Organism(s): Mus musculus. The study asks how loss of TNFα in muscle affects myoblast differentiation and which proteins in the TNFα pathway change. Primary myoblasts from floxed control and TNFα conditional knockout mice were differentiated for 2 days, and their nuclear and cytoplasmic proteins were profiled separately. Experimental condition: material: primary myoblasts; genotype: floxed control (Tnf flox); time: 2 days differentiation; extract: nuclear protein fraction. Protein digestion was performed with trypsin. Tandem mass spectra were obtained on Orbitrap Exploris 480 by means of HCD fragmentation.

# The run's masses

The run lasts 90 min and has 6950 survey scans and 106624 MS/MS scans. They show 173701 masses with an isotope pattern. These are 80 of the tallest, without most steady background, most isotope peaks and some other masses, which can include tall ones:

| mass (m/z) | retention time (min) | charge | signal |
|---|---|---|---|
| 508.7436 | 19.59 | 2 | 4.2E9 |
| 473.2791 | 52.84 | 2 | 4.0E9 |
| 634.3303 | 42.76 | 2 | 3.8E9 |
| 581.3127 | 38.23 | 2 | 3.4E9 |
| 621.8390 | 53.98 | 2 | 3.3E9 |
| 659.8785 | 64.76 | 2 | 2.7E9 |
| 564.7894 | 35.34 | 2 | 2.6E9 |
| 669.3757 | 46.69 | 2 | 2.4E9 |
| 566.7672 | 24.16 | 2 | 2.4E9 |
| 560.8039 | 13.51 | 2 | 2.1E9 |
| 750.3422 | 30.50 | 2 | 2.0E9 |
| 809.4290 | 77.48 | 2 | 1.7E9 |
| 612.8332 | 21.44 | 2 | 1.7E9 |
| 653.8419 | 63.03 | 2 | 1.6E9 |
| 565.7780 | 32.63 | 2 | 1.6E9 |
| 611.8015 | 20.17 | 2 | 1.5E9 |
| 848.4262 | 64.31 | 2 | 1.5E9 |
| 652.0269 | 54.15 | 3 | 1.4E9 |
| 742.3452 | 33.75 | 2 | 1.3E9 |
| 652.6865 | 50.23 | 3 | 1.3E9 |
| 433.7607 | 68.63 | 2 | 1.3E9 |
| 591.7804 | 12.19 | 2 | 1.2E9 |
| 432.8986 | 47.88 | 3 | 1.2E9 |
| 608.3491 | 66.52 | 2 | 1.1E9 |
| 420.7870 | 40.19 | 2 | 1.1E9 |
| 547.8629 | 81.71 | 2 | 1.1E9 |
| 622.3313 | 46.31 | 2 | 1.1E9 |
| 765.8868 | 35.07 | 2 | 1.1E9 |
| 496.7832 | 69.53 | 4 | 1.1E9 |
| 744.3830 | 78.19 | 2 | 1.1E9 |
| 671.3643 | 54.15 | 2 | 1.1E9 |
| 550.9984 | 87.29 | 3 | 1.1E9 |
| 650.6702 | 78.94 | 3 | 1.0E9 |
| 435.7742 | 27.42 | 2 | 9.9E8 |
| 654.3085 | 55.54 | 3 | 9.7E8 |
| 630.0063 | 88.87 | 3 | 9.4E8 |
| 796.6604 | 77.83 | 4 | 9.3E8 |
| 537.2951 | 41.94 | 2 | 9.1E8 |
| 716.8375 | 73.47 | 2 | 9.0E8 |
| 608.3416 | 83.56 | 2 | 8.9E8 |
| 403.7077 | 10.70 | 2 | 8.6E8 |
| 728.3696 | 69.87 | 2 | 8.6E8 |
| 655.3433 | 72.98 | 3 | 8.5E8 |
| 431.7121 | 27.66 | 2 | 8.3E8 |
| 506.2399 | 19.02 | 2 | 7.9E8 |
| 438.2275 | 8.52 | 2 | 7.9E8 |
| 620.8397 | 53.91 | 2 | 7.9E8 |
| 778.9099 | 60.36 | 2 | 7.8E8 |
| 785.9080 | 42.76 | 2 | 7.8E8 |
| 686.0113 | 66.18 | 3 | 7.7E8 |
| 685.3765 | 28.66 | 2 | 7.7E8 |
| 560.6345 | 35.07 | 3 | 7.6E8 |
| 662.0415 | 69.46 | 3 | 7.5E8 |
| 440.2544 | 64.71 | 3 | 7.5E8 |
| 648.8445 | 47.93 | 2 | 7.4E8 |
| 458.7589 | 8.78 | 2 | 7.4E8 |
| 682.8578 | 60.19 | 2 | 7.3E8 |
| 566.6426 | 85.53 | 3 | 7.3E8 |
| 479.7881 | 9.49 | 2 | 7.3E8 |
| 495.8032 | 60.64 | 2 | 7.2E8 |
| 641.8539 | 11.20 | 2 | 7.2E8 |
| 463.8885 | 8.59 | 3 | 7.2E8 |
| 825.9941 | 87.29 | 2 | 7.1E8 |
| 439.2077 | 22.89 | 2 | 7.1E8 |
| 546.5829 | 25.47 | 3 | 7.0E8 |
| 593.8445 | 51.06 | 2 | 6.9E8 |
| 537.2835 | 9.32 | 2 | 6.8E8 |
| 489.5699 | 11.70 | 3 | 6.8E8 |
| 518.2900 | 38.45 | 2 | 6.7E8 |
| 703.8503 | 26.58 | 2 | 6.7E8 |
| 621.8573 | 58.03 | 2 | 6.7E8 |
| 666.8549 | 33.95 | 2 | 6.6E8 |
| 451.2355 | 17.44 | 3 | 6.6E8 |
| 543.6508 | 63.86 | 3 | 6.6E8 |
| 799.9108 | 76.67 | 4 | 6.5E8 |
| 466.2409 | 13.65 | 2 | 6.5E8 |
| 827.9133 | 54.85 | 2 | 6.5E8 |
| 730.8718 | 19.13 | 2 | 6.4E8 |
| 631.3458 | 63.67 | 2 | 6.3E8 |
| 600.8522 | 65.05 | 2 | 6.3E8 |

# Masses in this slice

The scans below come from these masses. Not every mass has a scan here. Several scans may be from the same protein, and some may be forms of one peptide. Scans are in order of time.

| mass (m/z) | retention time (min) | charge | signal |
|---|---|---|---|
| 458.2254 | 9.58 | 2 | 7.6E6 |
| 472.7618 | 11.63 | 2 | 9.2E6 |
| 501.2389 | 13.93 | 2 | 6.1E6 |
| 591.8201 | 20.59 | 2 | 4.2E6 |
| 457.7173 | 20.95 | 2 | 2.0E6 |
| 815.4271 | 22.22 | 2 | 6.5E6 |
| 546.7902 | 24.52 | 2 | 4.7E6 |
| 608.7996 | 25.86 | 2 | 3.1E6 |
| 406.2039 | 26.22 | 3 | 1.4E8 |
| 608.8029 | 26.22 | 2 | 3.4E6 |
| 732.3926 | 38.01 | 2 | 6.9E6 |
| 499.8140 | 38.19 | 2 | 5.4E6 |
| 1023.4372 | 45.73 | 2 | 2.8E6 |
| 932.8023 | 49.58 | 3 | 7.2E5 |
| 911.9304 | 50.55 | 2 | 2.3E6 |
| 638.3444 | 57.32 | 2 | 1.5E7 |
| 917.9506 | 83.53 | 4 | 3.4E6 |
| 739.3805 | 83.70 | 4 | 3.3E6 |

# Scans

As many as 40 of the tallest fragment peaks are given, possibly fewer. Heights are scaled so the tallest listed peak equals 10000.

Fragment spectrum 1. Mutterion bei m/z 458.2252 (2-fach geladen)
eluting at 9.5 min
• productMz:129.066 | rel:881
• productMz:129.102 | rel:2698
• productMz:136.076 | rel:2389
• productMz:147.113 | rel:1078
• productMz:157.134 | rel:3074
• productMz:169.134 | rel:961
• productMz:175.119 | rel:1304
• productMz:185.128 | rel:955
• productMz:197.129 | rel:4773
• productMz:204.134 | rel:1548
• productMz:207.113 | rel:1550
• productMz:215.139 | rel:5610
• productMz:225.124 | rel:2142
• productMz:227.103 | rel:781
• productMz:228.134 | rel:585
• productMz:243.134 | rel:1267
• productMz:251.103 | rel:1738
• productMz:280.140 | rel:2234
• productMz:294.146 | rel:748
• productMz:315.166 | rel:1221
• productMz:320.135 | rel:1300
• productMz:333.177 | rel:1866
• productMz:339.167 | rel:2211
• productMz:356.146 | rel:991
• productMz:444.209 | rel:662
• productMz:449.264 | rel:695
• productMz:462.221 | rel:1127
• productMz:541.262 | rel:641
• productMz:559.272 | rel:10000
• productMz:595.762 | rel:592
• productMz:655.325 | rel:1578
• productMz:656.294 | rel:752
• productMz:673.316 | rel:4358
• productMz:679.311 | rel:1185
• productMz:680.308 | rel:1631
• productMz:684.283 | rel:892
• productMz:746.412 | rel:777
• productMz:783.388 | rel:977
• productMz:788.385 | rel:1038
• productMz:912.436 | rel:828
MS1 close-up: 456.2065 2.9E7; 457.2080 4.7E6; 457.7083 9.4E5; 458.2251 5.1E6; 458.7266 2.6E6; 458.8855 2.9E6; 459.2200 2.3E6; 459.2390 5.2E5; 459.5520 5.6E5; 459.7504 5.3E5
Peak labels: y1 at 147.113; y2 at 204.134; y3 at 333.177; y4 at 462.221; y5 at 559.272; y5++ at 280.140; y6 at 673.316; b2 at 243.134; y1-H2O at 129.102; y3-H2O at 315.166; y4-H2O at 444.209; y5-H2O at 541.262; y6-NH3 at 656.294; b2-H2O at 225.124; b3-H2O at 339.167; a2 at 215.139; int PE at 227.103; int LN at 228.134; int PEE at 356.146
Candidate peptides:
1) ELNPEEGK, probability 99%
From: Microtubule-actin cross-linking factor 1, isoforms 1/2/3/4 (Macf1, Q9QXZ0)

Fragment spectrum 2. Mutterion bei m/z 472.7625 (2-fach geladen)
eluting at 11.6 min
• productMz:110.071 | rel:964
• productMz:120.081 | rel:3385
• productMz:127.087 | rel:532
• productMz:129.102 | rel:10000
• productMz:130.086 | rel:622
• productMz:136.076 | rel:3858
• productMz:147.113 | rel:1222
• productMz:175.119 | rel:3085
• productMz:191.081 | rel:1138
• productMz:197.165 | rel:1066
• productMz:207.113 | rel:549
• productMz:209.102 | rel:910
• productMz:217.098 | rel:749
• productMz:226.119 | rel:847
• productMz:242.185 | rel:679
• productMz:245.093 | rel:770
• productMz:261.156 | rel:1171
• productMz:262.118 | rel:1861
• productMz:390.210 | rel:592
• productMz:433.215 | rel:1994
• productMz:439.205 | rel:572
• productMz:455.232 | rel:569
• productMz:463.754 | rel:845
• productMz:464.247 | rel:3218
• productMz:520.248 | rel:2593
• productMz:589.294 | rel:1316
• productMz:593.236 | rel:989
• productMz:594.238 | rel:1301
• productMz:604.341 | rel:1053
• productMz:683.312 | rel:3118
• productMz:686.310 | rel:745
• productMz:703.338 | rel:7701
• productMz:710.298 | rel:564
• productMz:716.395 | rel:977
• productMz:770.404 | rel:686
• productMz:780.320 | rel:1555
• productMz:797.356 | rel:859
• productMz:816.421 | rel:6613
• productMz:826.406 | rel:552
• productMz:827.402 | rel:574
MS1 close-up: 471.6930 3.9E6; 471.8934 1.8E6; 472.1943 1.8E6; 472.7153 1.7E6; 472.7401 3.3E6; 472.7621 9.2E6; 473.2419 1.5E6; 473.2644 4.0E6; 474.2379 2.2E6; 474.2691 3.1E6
Peak labels: y1 at 175.119; y5 at 589.294; y6 at 703.338; y7 at 816.421; b2 at 242.185; b7 at 770.404; y6-NH3 at 686.310; precursor-H2O++ at 463.754; precursor-NH3++ at 464.247
Candidate peptides:
1) KLNDALDR, probability 99%
From: Microtubule-actin cross-linking factor 1, isoforms 1/2/3/4 (Macf1, Q9QXZ0) (or a close relative)
Another precursor seems to contribute: FNYSGSGGR/2 at m/z 472.72, with b2 at 262.118; y5 at 433.215; y6 at 520.248; y7 at 683.312; y8 at 797.356

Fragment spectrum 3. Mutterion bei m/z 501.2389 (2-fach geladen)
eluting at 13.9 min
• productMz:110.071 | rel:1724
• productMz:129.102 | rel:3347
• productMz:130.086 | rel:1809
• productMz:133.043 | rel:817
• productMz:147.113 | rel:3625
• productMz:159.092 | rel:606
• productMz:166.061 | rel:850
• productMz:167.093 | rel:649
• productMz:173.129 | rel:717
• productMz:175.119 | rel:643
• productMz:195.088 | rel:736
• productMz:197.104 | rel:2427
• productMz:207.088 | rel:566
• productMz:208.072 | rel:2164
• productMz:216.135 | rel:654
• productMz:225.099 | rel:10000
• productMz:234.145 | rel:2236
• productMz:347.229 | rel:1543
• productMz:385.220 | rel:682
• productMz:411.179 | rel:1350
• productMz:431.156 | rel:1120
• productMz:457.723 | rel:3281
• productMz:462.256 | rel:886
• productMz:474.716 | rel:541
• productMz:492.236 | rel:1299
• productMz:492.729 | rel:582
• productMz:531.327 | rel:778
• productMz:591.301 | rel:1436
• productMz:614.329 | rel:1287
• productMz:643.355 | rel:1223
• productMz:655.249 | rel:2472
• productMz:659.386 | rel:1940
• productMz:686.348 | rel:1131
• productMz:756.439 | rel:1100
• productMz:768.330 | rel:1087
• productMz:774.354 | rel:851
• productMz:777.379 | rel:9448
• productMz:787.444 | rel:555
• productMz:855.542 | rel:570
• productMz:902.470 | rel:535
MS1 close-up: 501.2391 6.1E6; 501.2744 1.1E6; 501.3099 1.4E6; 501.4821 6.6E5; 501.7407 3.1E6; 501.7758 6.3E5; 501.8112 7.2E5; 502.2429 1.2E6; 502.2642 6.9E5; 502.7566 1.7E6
Peak labels: y1 at 147.113; y2 at 234.145; y3 at 347.229; y4 at 462.256; y5 at 591.301; y6 at 777.379; y7++ at 457.723; b2 at 225.099; b3 at 411.179; b5 at 655.249; b6 at 768.330; y1-H2O at 129.102; y1-NH3 at 130.086; y2-H2O at 216.135; b2-H2O at 207.088; a2 at 197.104; precursor-H2O++ at 492.236; precursor-NH3++ at 492.729; int WED at 431.156; imm. H at 110.071; imm. W at 159.092
Candidate peptides:
1) SHWEDLSK, probability 99%
From: Microtubule-actin cross-linking factor 1, isoforms 1/2/3/4 (Macf1, Q9QXZ0)

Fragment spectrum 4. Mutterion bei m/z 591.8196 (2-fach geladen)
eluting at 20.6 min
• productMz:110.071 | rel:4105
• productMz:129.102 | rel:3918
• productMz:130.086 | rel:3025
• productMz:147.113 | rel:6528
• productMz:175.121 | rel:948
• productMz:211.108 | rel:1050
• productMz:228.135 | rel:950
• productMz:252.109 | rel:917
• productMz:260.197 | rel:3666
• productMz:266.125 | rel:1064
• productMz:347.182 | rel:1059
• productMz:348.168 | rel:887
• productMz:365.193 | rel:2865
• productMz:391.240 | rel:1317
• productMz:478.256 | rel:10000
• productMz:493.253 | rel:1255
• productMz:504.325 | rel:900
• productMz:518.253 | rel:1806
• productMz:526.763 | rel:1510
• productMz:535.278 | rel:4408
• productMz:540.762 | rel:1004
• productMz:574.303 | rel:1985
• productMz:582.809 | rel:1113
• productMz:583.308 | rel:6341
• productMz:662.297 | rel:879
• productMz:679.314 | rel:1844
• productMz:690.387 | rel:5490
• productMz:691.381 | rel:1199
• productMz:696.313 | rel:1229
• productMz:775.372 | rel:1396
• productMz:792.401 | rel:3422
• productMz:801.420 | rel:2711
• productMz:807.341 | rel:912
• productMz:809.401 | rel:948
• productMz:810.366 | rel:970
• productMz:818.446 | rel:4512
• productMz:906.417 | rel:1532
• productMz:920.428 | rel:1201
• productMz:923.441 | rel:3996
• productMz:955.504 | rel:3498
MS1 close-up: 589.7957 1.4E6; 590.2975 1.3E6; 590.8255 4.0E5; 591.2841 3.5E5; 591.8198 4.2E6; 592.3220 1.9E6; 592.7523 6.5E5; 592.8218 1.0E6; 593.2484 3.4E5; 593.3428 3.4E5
Peak labels: y1 at 147.113; y2 at 260.197; y3 at 391.240; y4 at 504.325; y6 at 690.387; y7 at 818.446; y8 at 955.504; y8++ at 478.256; y9++ at 535.278; b2 at 228.135; b3 at 365.193; b4 at 493.253; b6 at 679.314; b7 at 792.401; b8 at 923.441; y1-H2O at 129.102; y1-NH3 at 130.086; y7-NH3 at 801.420; y9-NH3++ at 526.763; b2-NH3 at 211.108; b3-H2O at 347.182; b3-NH3 at 348.168; b7-NH3 at 775.372; b8-NH3 at 906.417; precursor-H2O++ at 582.809; precursor-NH3++ at 583.308; int NH at 252.109; int HQ at 266.125; imm. H at 110.071
Candidate peptides:
1) LNHQGELMLK, probability 99%
From: Microtubule-actin cross-linking factor 1, isoforms 1/2/3/4 (Macf1, Q9QXZ0)

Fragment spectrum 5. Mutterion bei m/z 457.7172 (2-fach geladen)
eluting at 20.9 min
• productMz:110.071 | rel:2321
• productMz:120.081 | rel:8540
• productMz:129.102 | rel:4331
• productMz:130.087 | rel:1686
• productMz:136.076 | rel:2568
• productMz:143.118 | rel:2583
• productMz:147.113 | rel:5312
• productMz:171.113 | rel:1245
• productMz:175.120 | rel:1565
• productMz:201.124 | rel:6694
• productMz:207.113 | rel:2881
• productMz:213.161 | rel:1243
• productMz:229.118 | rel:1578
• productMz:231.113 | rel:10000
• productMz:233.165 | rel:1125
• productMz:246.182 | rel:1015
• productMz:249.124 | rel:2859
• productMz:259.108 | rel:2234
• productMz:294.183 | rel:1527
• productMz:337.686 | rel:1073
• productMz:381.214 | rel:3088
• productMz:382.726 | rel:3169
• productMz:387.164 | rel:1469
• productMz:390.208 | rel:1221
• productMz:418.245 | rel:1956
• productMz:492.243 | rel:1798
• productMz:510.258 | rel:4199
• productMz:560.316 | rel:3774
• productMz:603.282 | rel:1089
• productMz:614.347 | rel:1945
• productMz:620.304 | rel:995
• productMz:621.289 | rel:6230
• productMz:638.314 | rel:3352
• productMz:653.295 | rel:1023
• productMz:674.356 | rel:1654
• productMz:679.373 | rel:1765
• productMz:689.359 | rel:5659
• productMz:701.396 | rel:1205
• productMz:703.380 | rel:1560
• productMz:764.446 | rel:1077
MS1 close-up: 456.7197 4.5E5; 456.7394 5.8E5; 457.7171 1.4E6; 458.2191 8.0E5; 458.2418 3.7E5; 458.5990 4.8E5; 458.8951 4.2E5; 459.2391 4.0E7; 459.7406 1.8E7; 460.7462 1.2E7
Peak labels: y1 at 147.113; y2 at 294.183; y3 at 381.214; y4 at 510.258; y5 at 638.314; y1-H2O at 129.102; y1-NH3 at 130.087; y4-H2O at 492.243; y5-H2O at 620.304; y5-NH3 at 621.289; b2-H2O at 259.108; b3-H2O at 387.164; a2 at 249.124; imm. F at 120.081
Candidate peptides:
1) EFQESFK, probability 99%
From: Microtubule-actin cross-linking factor 1, isoforms 1/2/3/4 (Macf1, Q9QXZ0)

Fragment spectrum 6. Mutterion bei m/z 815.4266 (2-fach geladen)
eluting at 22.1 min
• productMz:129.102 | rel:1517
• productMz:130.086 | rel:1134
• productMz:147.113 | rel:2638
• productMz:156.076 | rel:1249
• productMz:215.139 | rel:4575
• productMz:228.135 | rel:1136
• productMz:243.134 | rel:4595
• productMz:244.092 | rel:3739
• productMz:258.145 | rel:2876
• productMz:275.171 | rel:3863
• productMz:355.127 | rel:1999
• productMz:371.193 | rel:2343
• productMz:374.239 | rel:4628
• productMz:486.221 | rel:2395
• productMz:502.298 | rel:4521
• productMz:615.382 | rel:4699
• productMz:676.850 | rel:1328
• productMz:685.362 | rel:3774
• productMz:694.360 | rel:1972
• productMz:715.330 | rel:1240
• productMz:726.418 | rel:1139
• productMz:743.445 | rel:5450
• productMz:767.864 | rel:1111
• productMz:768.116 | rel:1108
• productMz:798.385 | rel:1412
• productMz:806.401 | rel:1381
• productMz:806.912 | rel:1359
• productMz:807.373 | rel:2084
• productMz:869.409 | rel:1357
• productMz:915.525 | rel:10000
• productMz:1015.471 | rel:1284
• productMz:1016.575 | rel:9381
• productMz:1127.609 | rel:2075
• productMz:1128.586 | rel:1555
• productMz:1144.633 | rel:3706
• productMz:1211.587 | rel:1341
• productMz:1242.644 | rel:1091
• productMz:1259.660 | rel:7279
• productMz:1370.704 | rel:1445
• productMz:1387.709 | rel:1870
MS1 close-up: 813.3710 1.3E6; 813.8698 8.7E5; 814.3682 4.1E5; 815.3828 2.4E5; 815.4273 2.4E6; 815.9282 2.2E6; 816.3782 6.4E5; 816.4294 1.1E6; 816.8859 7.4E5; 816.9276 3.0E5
Peak labels: y1 at 147.113; y2 at 275.171; y3 at 374.239; y4 at 502.298; y5 at 615.382; y6 at 743.445; y8 at 915.525; y9 at 1016.575; y10 at 1144.633; y11 at 1259.660; y12 at 1387.709; y12++ at 694.360; b2 at 243.134; b3 at 371.193; b4 at 486.221; b6 at 715.330; b9 at 1015.471; y1-H2O at 129.102; y1-NH3 at 130.086; y2-NH3 at 258.145; y6-NH3 at 726.418; y10-NH3 at 1127.609; y12-H2O++ at 685.362; a2 at 215.139; precursor-NH3++ at 806.912; int QV at 228.135; int QD at 244.092
Candidate peptides:
1) LEQDQTTAQLQVQK, probability 99%
From: Microtubule-actin cross-linking factor 1, isoforms 1/2/3/4 (Macf1, Q9QXZ0)

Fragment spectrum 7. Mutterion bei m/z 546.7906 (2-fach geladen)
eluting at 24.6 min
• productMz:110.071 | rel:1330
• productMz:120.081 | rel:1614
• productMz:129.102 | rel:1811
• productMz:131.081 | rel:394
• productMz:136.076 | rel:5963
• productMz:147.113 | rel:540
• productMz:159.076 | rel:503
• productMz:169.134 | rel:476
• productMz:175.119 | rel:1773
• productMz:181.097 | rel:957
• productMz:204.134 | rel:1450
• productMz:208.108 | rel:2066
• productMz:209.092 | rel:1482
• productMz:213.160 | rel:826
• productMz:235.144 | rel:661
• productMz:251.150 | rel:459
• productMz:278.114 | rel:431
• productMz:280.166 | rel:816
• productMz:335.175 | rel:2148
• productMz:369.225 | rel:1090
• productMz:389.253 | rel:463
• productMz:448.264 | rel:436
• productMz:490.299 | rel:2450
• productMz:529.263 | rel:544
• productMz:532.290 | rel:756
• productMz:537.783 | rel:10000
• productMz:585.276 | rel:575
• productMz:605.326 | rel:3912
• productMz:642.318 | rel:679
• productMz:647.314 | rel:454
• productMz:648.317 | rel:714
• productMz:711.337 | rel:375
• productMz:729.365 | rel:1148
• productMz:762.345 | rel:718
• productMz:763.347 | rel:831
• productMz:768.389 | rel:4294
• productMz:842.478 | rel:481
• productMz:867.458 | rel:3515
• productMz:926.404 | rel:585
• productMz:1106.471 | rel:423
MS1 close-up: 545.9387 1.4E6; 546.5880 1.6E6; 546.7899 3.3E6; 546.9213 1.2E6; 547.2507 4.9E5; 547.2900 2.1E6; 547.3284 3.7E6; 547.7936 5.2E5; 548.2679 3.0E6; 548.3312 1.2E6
Peak labels: y1 at 175.119; y3 at 389.253; y4 at 490.299; y5 at 605.326; y6 at 768.389; y7 at 867.458; b2-H2O at 208.108; b2-NH3 at 209.092; precursor-H2O++ at 537.783; imm. Y at 136.076
Candidate peptides:
1) QPVYDTTIR, probability 99%
From: Microtubule-actin cross-linking factor 1, isoforms 1/2/3/4 (Macf1, Q9QXZ0)

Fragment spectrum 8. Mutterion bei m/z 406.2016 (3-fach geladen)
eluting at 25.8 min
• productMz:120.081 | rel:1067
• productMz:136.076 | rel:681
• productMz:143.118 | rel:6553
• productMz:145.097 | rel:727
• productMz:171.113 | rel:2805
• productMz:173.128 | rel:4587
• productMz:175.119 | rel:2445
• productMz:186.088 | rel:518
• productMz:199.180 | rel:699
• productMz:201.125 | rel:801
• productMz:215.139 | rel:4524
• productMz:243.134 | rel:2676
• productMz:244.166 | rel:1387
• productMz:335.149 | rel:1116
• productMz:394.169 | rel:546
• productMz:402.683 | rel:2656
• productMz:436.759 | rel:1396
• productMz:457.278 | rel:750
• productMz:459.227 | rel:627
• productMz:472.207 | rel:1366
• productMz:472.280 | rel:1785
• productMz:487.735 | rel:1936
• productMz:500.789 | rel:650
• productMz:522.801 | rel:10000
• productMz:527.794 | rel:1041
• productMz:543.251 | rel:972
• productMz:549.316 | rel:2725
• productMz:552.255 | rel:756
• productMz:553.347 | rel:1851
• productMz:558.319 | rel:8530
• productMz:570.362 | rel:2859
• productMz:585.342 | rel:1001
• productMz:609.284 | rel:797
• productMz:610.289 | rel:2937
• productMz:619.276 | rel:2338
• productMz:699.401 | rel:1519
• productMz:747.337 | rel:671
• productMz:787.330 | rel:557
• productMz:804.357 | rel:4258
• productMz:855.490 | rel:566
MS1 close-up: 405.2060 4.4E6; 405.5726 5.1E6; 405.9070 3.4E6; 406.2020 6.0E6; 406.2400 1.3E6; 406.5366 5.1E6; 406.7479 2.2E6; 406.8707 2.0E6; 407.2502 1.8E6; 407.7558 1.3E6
Peak labels: y1 at 175.119; y2 at 335.149; y3 at 472.207; y4 at 619.276; y5 at 747.337; y6 at 804.357; y6++ at 402.683; y7++ at 459.227; y8++ at 487.735; y9++ at 552.255; b2 at 243.134; y6-NH3 at 787.330; y6-NH3++ at 394.169; y9-H2O++ at 543.251; a2 at 215.139; imm. F at 120.081
Candidate peptides:
1) LEGIGQFHC[Carbamidomethyl]R, probability 99%
From: Microtubule-actin cross-linking factor 1, isoforms 1/2/3/4 (Macf1, Q9QXZ0)

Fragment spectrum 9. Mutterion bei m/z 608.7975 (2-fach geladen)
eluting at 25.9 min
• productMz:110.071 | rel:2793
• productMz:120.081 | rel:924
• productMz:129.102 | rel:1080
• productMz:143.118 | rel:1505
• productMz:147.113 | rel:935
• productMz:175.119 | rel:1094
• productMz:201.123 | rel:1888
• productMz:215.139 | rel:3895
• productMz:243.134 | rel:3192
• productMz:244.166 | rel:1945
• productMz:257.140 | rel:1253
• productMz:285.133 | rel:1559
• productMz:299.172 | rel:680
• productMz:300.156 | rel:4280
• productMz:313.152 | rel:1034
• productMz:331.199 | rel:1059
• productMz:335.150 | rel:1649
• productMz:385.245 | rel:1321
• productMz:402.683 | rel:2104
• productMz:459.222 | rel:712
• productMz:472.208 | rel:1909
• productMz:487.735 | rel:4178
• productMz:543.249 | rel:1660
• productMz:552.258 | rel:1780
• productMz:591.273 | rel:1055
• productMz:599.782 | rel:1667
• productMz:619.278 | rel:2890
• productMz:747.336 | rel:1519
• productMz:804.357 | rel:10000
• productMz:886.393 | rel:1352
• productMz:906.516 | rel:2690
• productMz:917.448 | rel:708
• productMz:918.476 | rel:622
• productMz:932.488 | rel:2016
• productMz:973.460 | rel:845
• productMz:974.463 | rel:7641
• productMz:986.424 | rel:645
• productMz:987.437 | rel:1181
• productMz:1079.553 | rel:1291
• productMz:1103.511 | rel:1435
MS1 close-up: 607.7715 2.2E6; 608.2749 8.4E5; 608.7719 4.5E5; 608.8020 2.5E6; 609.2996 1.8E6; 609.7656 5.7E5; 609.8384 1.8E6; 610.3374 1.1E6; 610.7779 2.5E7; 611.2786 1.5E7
Same neutral mass as scan 8, in a different charge state and at about the same time. Shared peaks include scan 8's y3, y4, y5, y6, y6++, y7++, y8++ and y9++.
Peak labels: y1 at 175.119; y2 at 335.150; y3 at 472.208; y4 at 619.278; y5 at 747.336; y6 at 804.357; y6++ at 402.683; y7 at 917.448; y7++ at 459.222; y8 at 974.463; y8++ at 487.735; y9 at 1103.511; y9++ at 552.258; b2 at 243.134; b3 at 300.156; y9-H2O++ at 543.249; a2 at 215.139; int FH-CO at 257.140; int FH at 285.133; int IGQ at 299.172; imm. H at 110.071; imm. F at 120.081
Candidate peptides:
1) LEGIGQFHC[Carbamidomethyl]R, probability 99%
From: Microtubule-actin cross-linking factor 1, isoforms 1/2/3/4 (Macf1, Q9QXZ0)

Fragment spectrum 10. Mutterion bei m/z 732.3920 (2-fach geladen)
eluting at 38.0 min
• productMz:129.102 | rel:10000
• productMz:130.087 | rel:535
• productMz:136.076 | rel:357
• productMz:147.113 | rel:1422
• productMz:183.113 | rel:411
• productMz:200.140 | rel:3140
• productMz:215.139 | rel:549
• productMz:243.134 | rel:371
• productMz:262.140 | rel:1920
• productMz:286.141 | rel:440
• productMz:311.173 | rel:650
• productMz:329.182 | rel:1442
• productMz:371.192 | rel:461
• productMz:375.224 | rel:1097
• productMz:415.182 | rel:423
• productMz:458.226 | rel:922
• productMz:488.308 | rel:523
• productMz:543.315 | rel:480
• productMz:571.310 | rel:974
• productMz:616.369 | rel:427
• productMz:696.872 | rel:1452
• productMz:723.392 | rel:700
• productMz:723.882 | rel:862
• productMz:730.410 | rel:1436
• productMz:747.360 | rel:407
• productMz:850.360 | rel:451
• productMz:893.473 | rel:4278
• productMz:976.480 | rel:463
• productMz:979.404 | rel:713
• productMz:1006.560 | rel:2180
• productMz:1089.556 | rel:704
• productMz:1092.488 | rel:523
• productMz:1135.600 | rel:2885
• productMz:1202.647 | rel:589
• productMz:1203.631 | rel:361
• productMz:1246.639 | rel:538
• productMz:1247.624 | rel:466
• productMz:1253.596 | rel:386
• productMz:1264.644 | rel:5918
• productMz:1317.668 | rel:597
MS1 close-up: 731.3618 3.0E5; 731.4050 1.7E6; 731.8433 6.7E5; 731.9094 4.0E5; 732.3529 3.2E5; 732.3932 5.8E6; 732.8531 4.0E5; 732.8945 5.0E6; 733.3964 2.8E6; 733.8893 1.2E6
Peak labels: y1 at 147.113; y2 at 262.140; y3 at 375.224; y4 at 488.308; y5 at 616.369; y6 at 730.410; y7 at 893.473; y8 at 1006.560; y9 at 1135.600; y10 at 1264.644; y11++ at 696.872; b2 at 200.140; b3 at 329.182; b4 at 458.226; b5 at 571.310; b8 at 976.480; b9 at 1089.556; b10 at 1202.647; b11 at 1317.668; y1-H2O at 129.102; y1-NH3 at 130.087; y10-H2O at 1246.639; y10-NH3 at 1247.624; b2-NH3 at 183.113; b3-H2O at 311.173; a5 at 543.315; precursor-H2O++ at 723.392; precursor-NH3++ at 723.882; int EI-CO at 215.139; int EI at 243.134; imm. Y at 136.076
Candidate peptides:
1) AKEEIYNQLLDK, probability 99%
From: Microtubule-actin cross-linking factor 1, isoforms 1/2/3/4 (Macf1, Q9QXZ0)

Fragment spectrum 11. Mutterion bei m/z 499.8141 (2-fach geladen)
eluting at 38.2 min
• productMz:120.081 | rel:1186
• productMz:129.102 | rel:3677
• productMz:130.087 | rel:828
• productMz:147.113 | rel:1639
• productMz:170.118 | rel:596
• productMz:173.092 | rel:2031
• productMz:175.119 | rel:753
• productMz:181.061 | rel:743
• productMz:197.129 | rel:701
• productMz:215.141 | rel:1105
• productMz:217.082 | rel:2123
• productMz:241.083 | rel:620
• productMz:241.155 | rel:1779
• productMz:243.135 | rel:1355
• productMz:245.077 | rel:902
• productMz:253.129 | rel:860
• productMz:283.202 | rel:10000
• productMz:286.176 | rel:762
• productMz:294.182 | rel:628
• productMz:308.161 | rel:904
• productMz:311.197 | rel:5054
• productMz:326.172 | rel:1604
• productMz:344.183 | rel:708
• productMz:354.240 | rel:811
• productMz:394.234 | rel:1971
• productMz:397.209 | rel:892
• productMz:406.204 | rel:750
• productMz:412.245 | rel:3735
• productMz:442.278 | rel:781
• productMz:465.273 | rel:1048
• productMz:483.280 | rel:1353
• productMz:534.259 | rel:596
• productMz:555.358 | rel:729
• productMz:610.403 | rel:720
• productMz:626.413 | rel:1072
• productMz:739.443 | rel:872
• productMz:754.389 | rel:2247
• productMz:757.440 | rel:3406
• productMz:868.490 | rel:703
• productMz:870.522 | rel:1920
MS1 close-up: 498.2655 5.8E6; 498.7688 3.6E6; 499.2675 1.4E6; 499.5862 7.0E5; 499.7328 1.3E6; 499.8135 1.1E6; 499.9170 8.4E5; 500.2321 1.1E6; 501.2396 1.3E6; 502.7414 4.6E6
Peak labels: y1 at 175.119; y4 at 442.278; y5 at 555.358; y7 at 757.440; y8 at 870.522
Candidate peptides:
1) KLMALGPIR, probability 90%
From: Microtubule-actin cross-linking factor 1, isoforms 1/2/3/4 (Macf1, Q9QXZ0)

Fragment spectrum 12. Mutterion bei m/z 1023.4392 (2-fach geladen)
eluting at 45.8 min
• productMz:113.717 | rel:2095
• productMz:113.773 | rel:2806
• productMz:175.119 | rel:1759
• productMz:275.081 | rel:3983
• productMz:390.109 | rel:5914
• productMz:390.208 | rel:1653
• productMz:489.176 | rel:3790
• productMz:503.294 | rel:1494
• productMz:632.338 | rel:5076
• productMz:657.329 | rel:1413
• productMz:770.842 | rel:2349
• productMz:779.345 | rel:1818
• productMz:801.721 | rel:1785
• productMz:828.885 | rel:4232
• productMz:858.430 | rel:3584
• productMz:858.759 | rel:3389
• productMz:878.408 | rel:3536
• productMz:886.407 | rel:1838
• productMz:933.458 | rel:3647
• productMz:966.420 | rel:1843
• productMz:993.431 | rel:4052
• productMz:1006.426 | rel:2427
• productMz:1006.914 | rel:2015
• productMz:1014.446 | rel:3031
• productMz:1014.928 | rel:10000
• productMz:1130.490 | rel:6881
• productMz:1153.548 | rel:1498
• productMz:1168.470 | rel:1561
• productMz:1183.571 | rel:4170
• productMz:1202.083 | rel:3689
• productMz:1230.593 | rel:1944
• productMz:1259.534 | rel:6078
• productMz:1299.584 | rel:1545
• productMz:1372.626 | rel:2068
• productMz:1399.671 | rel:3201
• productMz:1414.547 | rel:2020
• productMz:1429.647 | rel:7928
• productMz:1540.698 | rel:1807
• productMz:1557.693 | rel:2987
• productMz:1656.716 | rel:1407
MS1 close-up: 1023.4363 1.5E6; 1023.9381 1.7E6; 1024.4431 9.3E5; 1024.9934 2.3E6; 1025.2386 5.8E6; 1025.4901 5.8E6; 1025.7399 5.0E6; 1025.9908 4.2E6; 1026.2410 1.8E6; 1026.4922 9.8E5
Peak labels: y1 at 175.119; y3 at 390.208; y4 at 503.294; y5 at 632.338; y7 at 878.408; y8 at 993.431; y9 at 1130.490; y10 at 1259.534; y11 at 1372.626; y12 at 1429.647; y13 at 1557.693; y13++ at 779.345; y14++ at 828.885; y15++ at 886.407; y16++ at 966.420; b2 at 275.081; b3 at 390.109; b4 at 489.176; b10 at 1168.470; b12 at 1414.547; y13-NH3 at 1540.698; y13-NH3++ at 770.842; precursor-H2O++ at 1014.446; precursor-NH3++ at 1014.928
Candidate peptides:
1) NC[Carbamidomethyl]DVQGLEHDMDEINTR, probability 99%
From: Microtubule-actin cross-linking factor 1, isoforms 1/2/3/4 (Macf1, Q9QXZ0)

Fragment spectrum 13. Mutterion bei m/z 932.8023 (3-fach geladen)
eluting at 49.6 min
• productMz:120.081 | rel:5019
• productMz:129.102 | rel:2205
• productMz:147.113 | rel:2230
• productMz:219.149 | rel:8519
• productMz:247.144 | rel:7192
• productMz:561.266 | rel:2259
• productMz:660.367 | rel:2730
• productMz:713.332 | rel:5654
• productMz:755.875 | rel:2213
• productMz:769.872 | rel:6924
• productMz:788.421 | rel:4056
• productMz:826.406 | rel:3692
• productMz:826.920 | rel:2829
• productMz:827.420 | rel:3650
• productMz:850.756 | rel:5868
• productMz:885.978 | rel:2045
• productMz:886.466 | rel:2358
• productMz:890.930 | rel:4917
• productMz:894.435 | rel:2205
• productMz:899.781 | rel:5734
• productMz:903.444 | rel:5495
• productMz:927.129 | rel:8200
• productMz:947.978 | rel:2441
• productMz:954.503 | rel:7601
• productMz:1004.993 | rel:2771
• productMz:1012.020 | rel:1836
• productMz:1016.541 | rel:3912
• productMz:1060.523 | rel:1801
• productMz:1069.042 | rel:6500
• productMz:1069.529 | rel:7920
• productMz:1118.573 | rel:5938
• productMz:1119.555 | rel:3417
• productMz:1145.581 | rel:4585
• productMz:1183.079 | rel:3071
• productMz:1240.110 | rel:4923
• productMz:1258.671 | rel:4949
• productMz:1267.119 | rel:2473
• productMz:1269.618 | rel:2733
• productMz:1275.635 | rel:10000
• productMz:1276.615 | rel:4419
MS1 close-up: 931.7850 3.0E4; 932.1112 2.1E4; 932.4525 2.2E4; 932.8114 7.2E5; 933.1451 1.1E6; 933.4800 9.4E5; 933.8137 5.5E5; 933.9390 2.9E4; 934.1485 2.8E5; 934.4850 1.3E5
Peak labels: y1 at 147.113; y6 at 660.367; y7 at 788.421; y8 at 903.444; y9 at 1016.541; y10 at 1145.581; y11 at 1258.671; y15++ at 885.978; y16++ at 954.503; y17++ at 1012.020; y18++ at 1069.042; y19++ at 1118.573; y20++ at 1183.079; y21++ at 1240.110; y22++ at 1275.635; y22+++ at 850.756; y23+++ at 899.781; b2 at 247.144; b5 at 561.266; b12++ at 713.332; b13++ at 769.872; b14++ at 826.406; b15++ at 890.930; b17++ at 1004.993; b19++ at 1119.555; y1-H2O at 129.102; y22-NH3++ at 1267.119; b18-NH3++ at 1060.523; a2 at 219.149; precursor-NH3+++ at 927.129; imm. F at 120.081
Candidate peptides:
1) VFANEVNDHRDQIIELDQTGNQLK, probability 99%
From: Microtubule-actin cross-linking factor 1, isoforms 1/2/3/4 (Macf1, Q9QXZ0)

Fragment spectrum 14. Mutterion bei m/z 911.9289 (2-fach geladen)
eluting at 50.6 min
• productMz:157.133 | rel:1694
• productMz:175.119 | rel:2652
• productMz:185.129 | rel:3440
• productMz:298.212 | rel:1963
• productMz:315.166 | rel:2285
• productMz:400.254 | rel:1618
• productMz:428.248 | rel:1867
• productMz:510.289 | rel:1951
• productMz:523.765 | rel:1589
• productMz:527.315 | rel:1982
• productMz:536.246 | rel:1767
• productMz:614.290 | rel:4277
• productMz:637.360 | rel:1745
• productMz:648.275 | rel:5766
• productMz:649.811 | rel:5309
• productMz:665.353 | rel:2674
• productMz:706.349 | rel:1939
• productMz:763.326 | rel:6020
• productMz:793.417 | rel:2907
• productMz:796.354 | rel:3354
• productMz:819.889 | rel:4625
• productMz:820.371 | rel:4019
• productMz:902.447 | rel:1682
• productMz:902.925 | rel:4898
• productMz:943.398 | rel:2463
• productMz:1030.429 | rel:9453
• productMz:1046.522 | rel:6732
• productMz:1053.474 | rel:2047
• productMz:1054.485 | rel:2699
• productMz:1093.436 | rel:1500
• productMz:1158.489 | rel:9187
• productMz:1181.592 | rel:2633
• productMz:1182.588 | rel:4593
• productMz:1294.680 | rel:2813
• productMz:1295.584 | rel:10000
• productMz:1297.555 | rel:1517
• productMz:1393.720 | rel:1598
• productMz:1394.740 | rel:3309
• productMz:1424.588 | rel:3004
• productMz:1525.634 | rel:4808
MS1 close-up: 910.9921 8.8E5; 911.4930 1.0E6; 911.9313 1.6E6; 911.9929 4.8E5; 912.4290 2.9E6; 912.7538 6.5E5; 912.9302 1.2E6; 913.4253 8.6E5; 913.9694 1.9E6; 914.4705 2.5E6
Peak labels: y1 at 175.119; y4 at 536.246; y7 at 943.398; y8 at 1030.429; y9 at 1158.489; y10++ at 648.275; y11 at 1424.588; y12 at 1525.634; y12++ at 763.326; b2 at 185.129; b3 at 298.212; b6 at 665.353; b7 at 793.417; b5-H2O at 510.289; a2 at 157.133; a6 at 637.360; precursor-H2O++ at 902.925
Candidate peptides:
1) ALITEHQSFMEEMTR, probability 99%
From: Microtubule-actin cross-linking factor 1, isoforms 1/2/3/4 (Macf1, Q9QXZ0)

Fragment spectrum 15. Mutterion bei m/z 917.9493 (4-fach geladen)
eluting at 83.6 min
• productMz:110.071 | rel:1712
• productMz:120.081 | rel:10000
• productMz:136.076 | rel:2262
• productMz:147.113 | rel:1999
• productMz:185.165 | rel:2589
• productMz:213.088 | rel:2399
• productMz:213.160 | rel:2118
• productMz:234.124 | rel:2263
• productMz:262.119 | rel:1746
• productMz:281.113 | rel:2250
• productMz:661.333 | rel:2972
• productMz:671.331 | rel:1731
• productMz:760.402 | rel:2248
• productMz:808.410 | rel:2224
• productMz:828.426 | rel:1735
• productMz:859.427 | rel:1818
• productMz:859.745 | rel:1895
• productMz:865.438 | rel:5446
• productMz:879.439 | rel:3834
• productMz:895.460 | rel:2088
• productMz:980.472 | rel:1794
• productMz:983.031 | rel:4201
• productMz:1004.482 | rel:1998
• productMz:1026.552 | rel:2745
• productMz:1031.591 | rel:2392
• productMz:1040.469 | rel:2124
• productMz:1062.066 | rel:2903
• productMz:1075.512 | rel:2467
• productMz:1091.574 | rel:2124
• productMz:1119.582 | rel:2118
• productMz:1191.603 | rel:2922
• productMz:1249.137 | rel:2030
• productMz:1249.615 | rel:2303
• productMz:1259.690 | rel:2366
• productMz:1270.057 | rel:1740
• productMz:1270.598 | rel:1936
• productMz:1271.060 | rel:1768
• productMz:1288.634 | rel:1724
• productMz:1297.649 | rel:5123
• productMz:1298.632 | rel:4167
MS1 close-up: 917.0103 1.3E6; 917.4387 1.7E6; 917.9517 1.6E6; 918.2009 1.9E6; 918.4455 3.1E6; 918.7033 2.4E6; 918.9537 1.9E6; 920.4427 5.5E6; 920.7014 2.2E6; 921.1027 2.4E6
Peak labels: y1 at 147.113; y9 at 1091.574; y14++ at 828.426; y17++ at 983.031; y18++ at 1026.552; y19++ at 1062.066; y20++ at 1119.582; y22++ at 1191.603; y23++ at 1249.137; y24++ at 1297.649; y24+++ at 865.438; b2 at 262.119; b6 at 661.333; b7 at 760.402; b9 at 1004.482; b10 at 1075.512; y24-H2O++ at 1288.634; a2 at 234.124; int LV-CO at 185.165; int PD at 213.088; int LV at 213.160; imm. H at 110.071; imm. F at 120.081
Candidate peptides:
1) NFTQGLVEDAPDGSDASPLVHQAEVAQQEFLEVK, probability 90%
From: Microtubule-actin cross-linking factor 1, isoforms 1/2/3/4 (Macf1, Q9QXZ0)

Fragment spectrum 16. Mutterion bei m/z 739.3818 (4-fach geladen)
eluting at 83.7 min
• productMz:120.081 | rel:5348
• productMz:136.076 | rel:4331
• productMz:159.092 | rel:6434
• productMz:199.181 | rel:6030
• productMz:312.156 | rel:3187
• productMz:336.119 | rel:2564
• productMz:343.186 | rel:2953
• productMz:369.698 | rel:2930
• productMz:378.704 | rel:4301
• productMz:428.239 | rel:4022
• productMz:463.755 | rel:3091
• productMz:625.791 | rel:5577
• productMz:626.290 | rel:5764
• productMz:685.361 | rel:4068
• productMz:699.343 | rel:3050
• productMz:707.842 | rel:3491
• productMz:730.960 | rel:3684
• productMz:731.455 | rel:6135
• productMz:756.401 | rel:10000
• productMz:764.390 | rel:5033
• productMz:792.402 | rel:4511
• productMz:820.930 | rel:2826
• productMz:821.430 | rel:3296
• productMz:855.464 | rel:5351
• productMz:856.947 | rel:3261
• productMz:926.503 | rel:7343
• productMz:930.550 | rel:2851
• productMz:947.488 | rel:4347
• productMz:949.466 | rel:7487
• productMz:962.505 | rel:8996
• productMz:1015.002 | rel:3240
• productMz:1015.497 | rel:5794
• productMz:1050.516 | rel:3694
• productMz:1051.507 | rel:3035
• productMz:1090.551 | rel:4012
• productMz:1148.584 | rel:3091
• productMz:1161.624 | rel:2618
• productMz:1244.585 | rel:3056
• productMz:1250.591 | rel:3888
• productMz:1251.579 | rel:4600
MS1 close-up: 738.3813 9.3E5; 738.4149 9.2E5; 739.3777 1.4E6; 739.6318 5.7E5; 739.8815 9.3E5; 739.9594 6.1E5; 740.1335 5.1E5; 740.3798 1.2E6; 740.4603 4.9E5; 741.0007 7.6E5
Peak labels: y8 at 947.488; y10 at 1244.585; y12++ at 707.842; y13++ at 764.390; y14++ at 820.930; y17++ at 949.466; y18++ at 1015.002; y19++ at 1050.516; b6 at 685.361; b6++ at 343.186; b7 at 756.401; b7++ at 378.704; b8 at 855.464; b8++ at 428.239; b9 at 926.503; b9++ at 463.755; y12-NH3++ at 699.343; b2-NH3++ at 120.081; b7-H2O++ at 369.698; y14++ isotope at 821.430; y18++ isotope at 1015.497
Candidate peptides:
1) RVDVNTAVAMGEAILAVC[Carbamidomethyl]HPDC[Carbamidomethyl]ITTIK, probability 90%
From: Microtubule-actin cross-linking factor 1, isoforms 1/2/3/4 (Macf1, Q9QXZ0)

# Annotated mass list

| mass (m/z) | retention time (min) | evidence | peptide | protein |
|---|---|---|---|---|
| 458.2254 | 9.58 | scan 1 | ELNPEEGK | Macf1 |
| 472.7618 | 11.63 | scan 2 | KLNDALDR | Macf1 (or a close relative) |
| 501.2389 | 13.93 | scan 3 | SHWEDLSK | Macf1 |
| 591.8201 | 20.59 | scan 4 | LNHQGELMLK | Macf1 |
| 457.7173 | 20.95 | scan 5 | EFQESFK | Macf1 |
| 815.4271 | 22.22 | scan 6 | LEQDQTTAQLQVQK | Macf1 |
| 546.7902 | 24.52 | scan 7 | QPVYDTTIR | Macf1 |
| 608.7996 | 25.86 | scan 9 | LEGIGQFHC[Carbamidomethyl]R | Macf1 |
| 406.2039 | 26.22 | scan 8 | LEGIGQFHC[Carbamidomethyl]R | Macf1 |
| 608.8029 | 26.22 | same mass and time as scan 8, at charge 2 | LEGIGQFHC[Carbamidomethyl]R | Macf1 |
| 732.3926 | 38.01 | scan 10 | AKEEIYNQLLDK | Macf1 |
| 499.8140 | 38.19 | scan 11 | KLMALGPIR | Macf1 |
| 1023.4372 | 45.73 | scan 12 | NC[Carbamidomethyl]DVQGLEHDMDEINTR | Macf1 |
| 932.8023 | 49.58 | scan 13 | VFANEVNDHRDQIIELDQTGNQLK | Macf1 |
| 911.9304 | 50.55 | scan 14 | ALITEHQSFMEEMTR | Macf1 |
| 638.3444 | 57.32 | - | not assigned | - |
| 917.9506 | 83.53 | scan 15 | NFTQGLVEDAPDGSDASPLVHQAEVAQQEFLEVK | Macf1 |
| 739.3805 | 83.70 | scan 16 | RVDVNTAVAMGEAILAVC[Carbamidomethyl]HPDC[Carbamidomethyl]ITTIK | Macf1 |

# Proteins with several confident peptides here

- Scans 1, 2, 3, 4, 5, 6, 7, 8, 9, 10, 11, 12, 13, 14, 15 and 16: 15 peptides of Microtubule-actin cross-linking factor 1, isoforms 1/2/3/4 (Macf1, Q9QXZ0). These scans cover residues 4846-4853, 4978-4984, 5035-5068, 5082-5091, 5267-5283, 5652-5674, 5808-5815, 6129-6138, 6340-6351, 6443-6466, 6561-6569, 6779-6805, 6874-6888 and 6965-6972 of its 7354 residues. 1 of the peptides could also come from a close relative.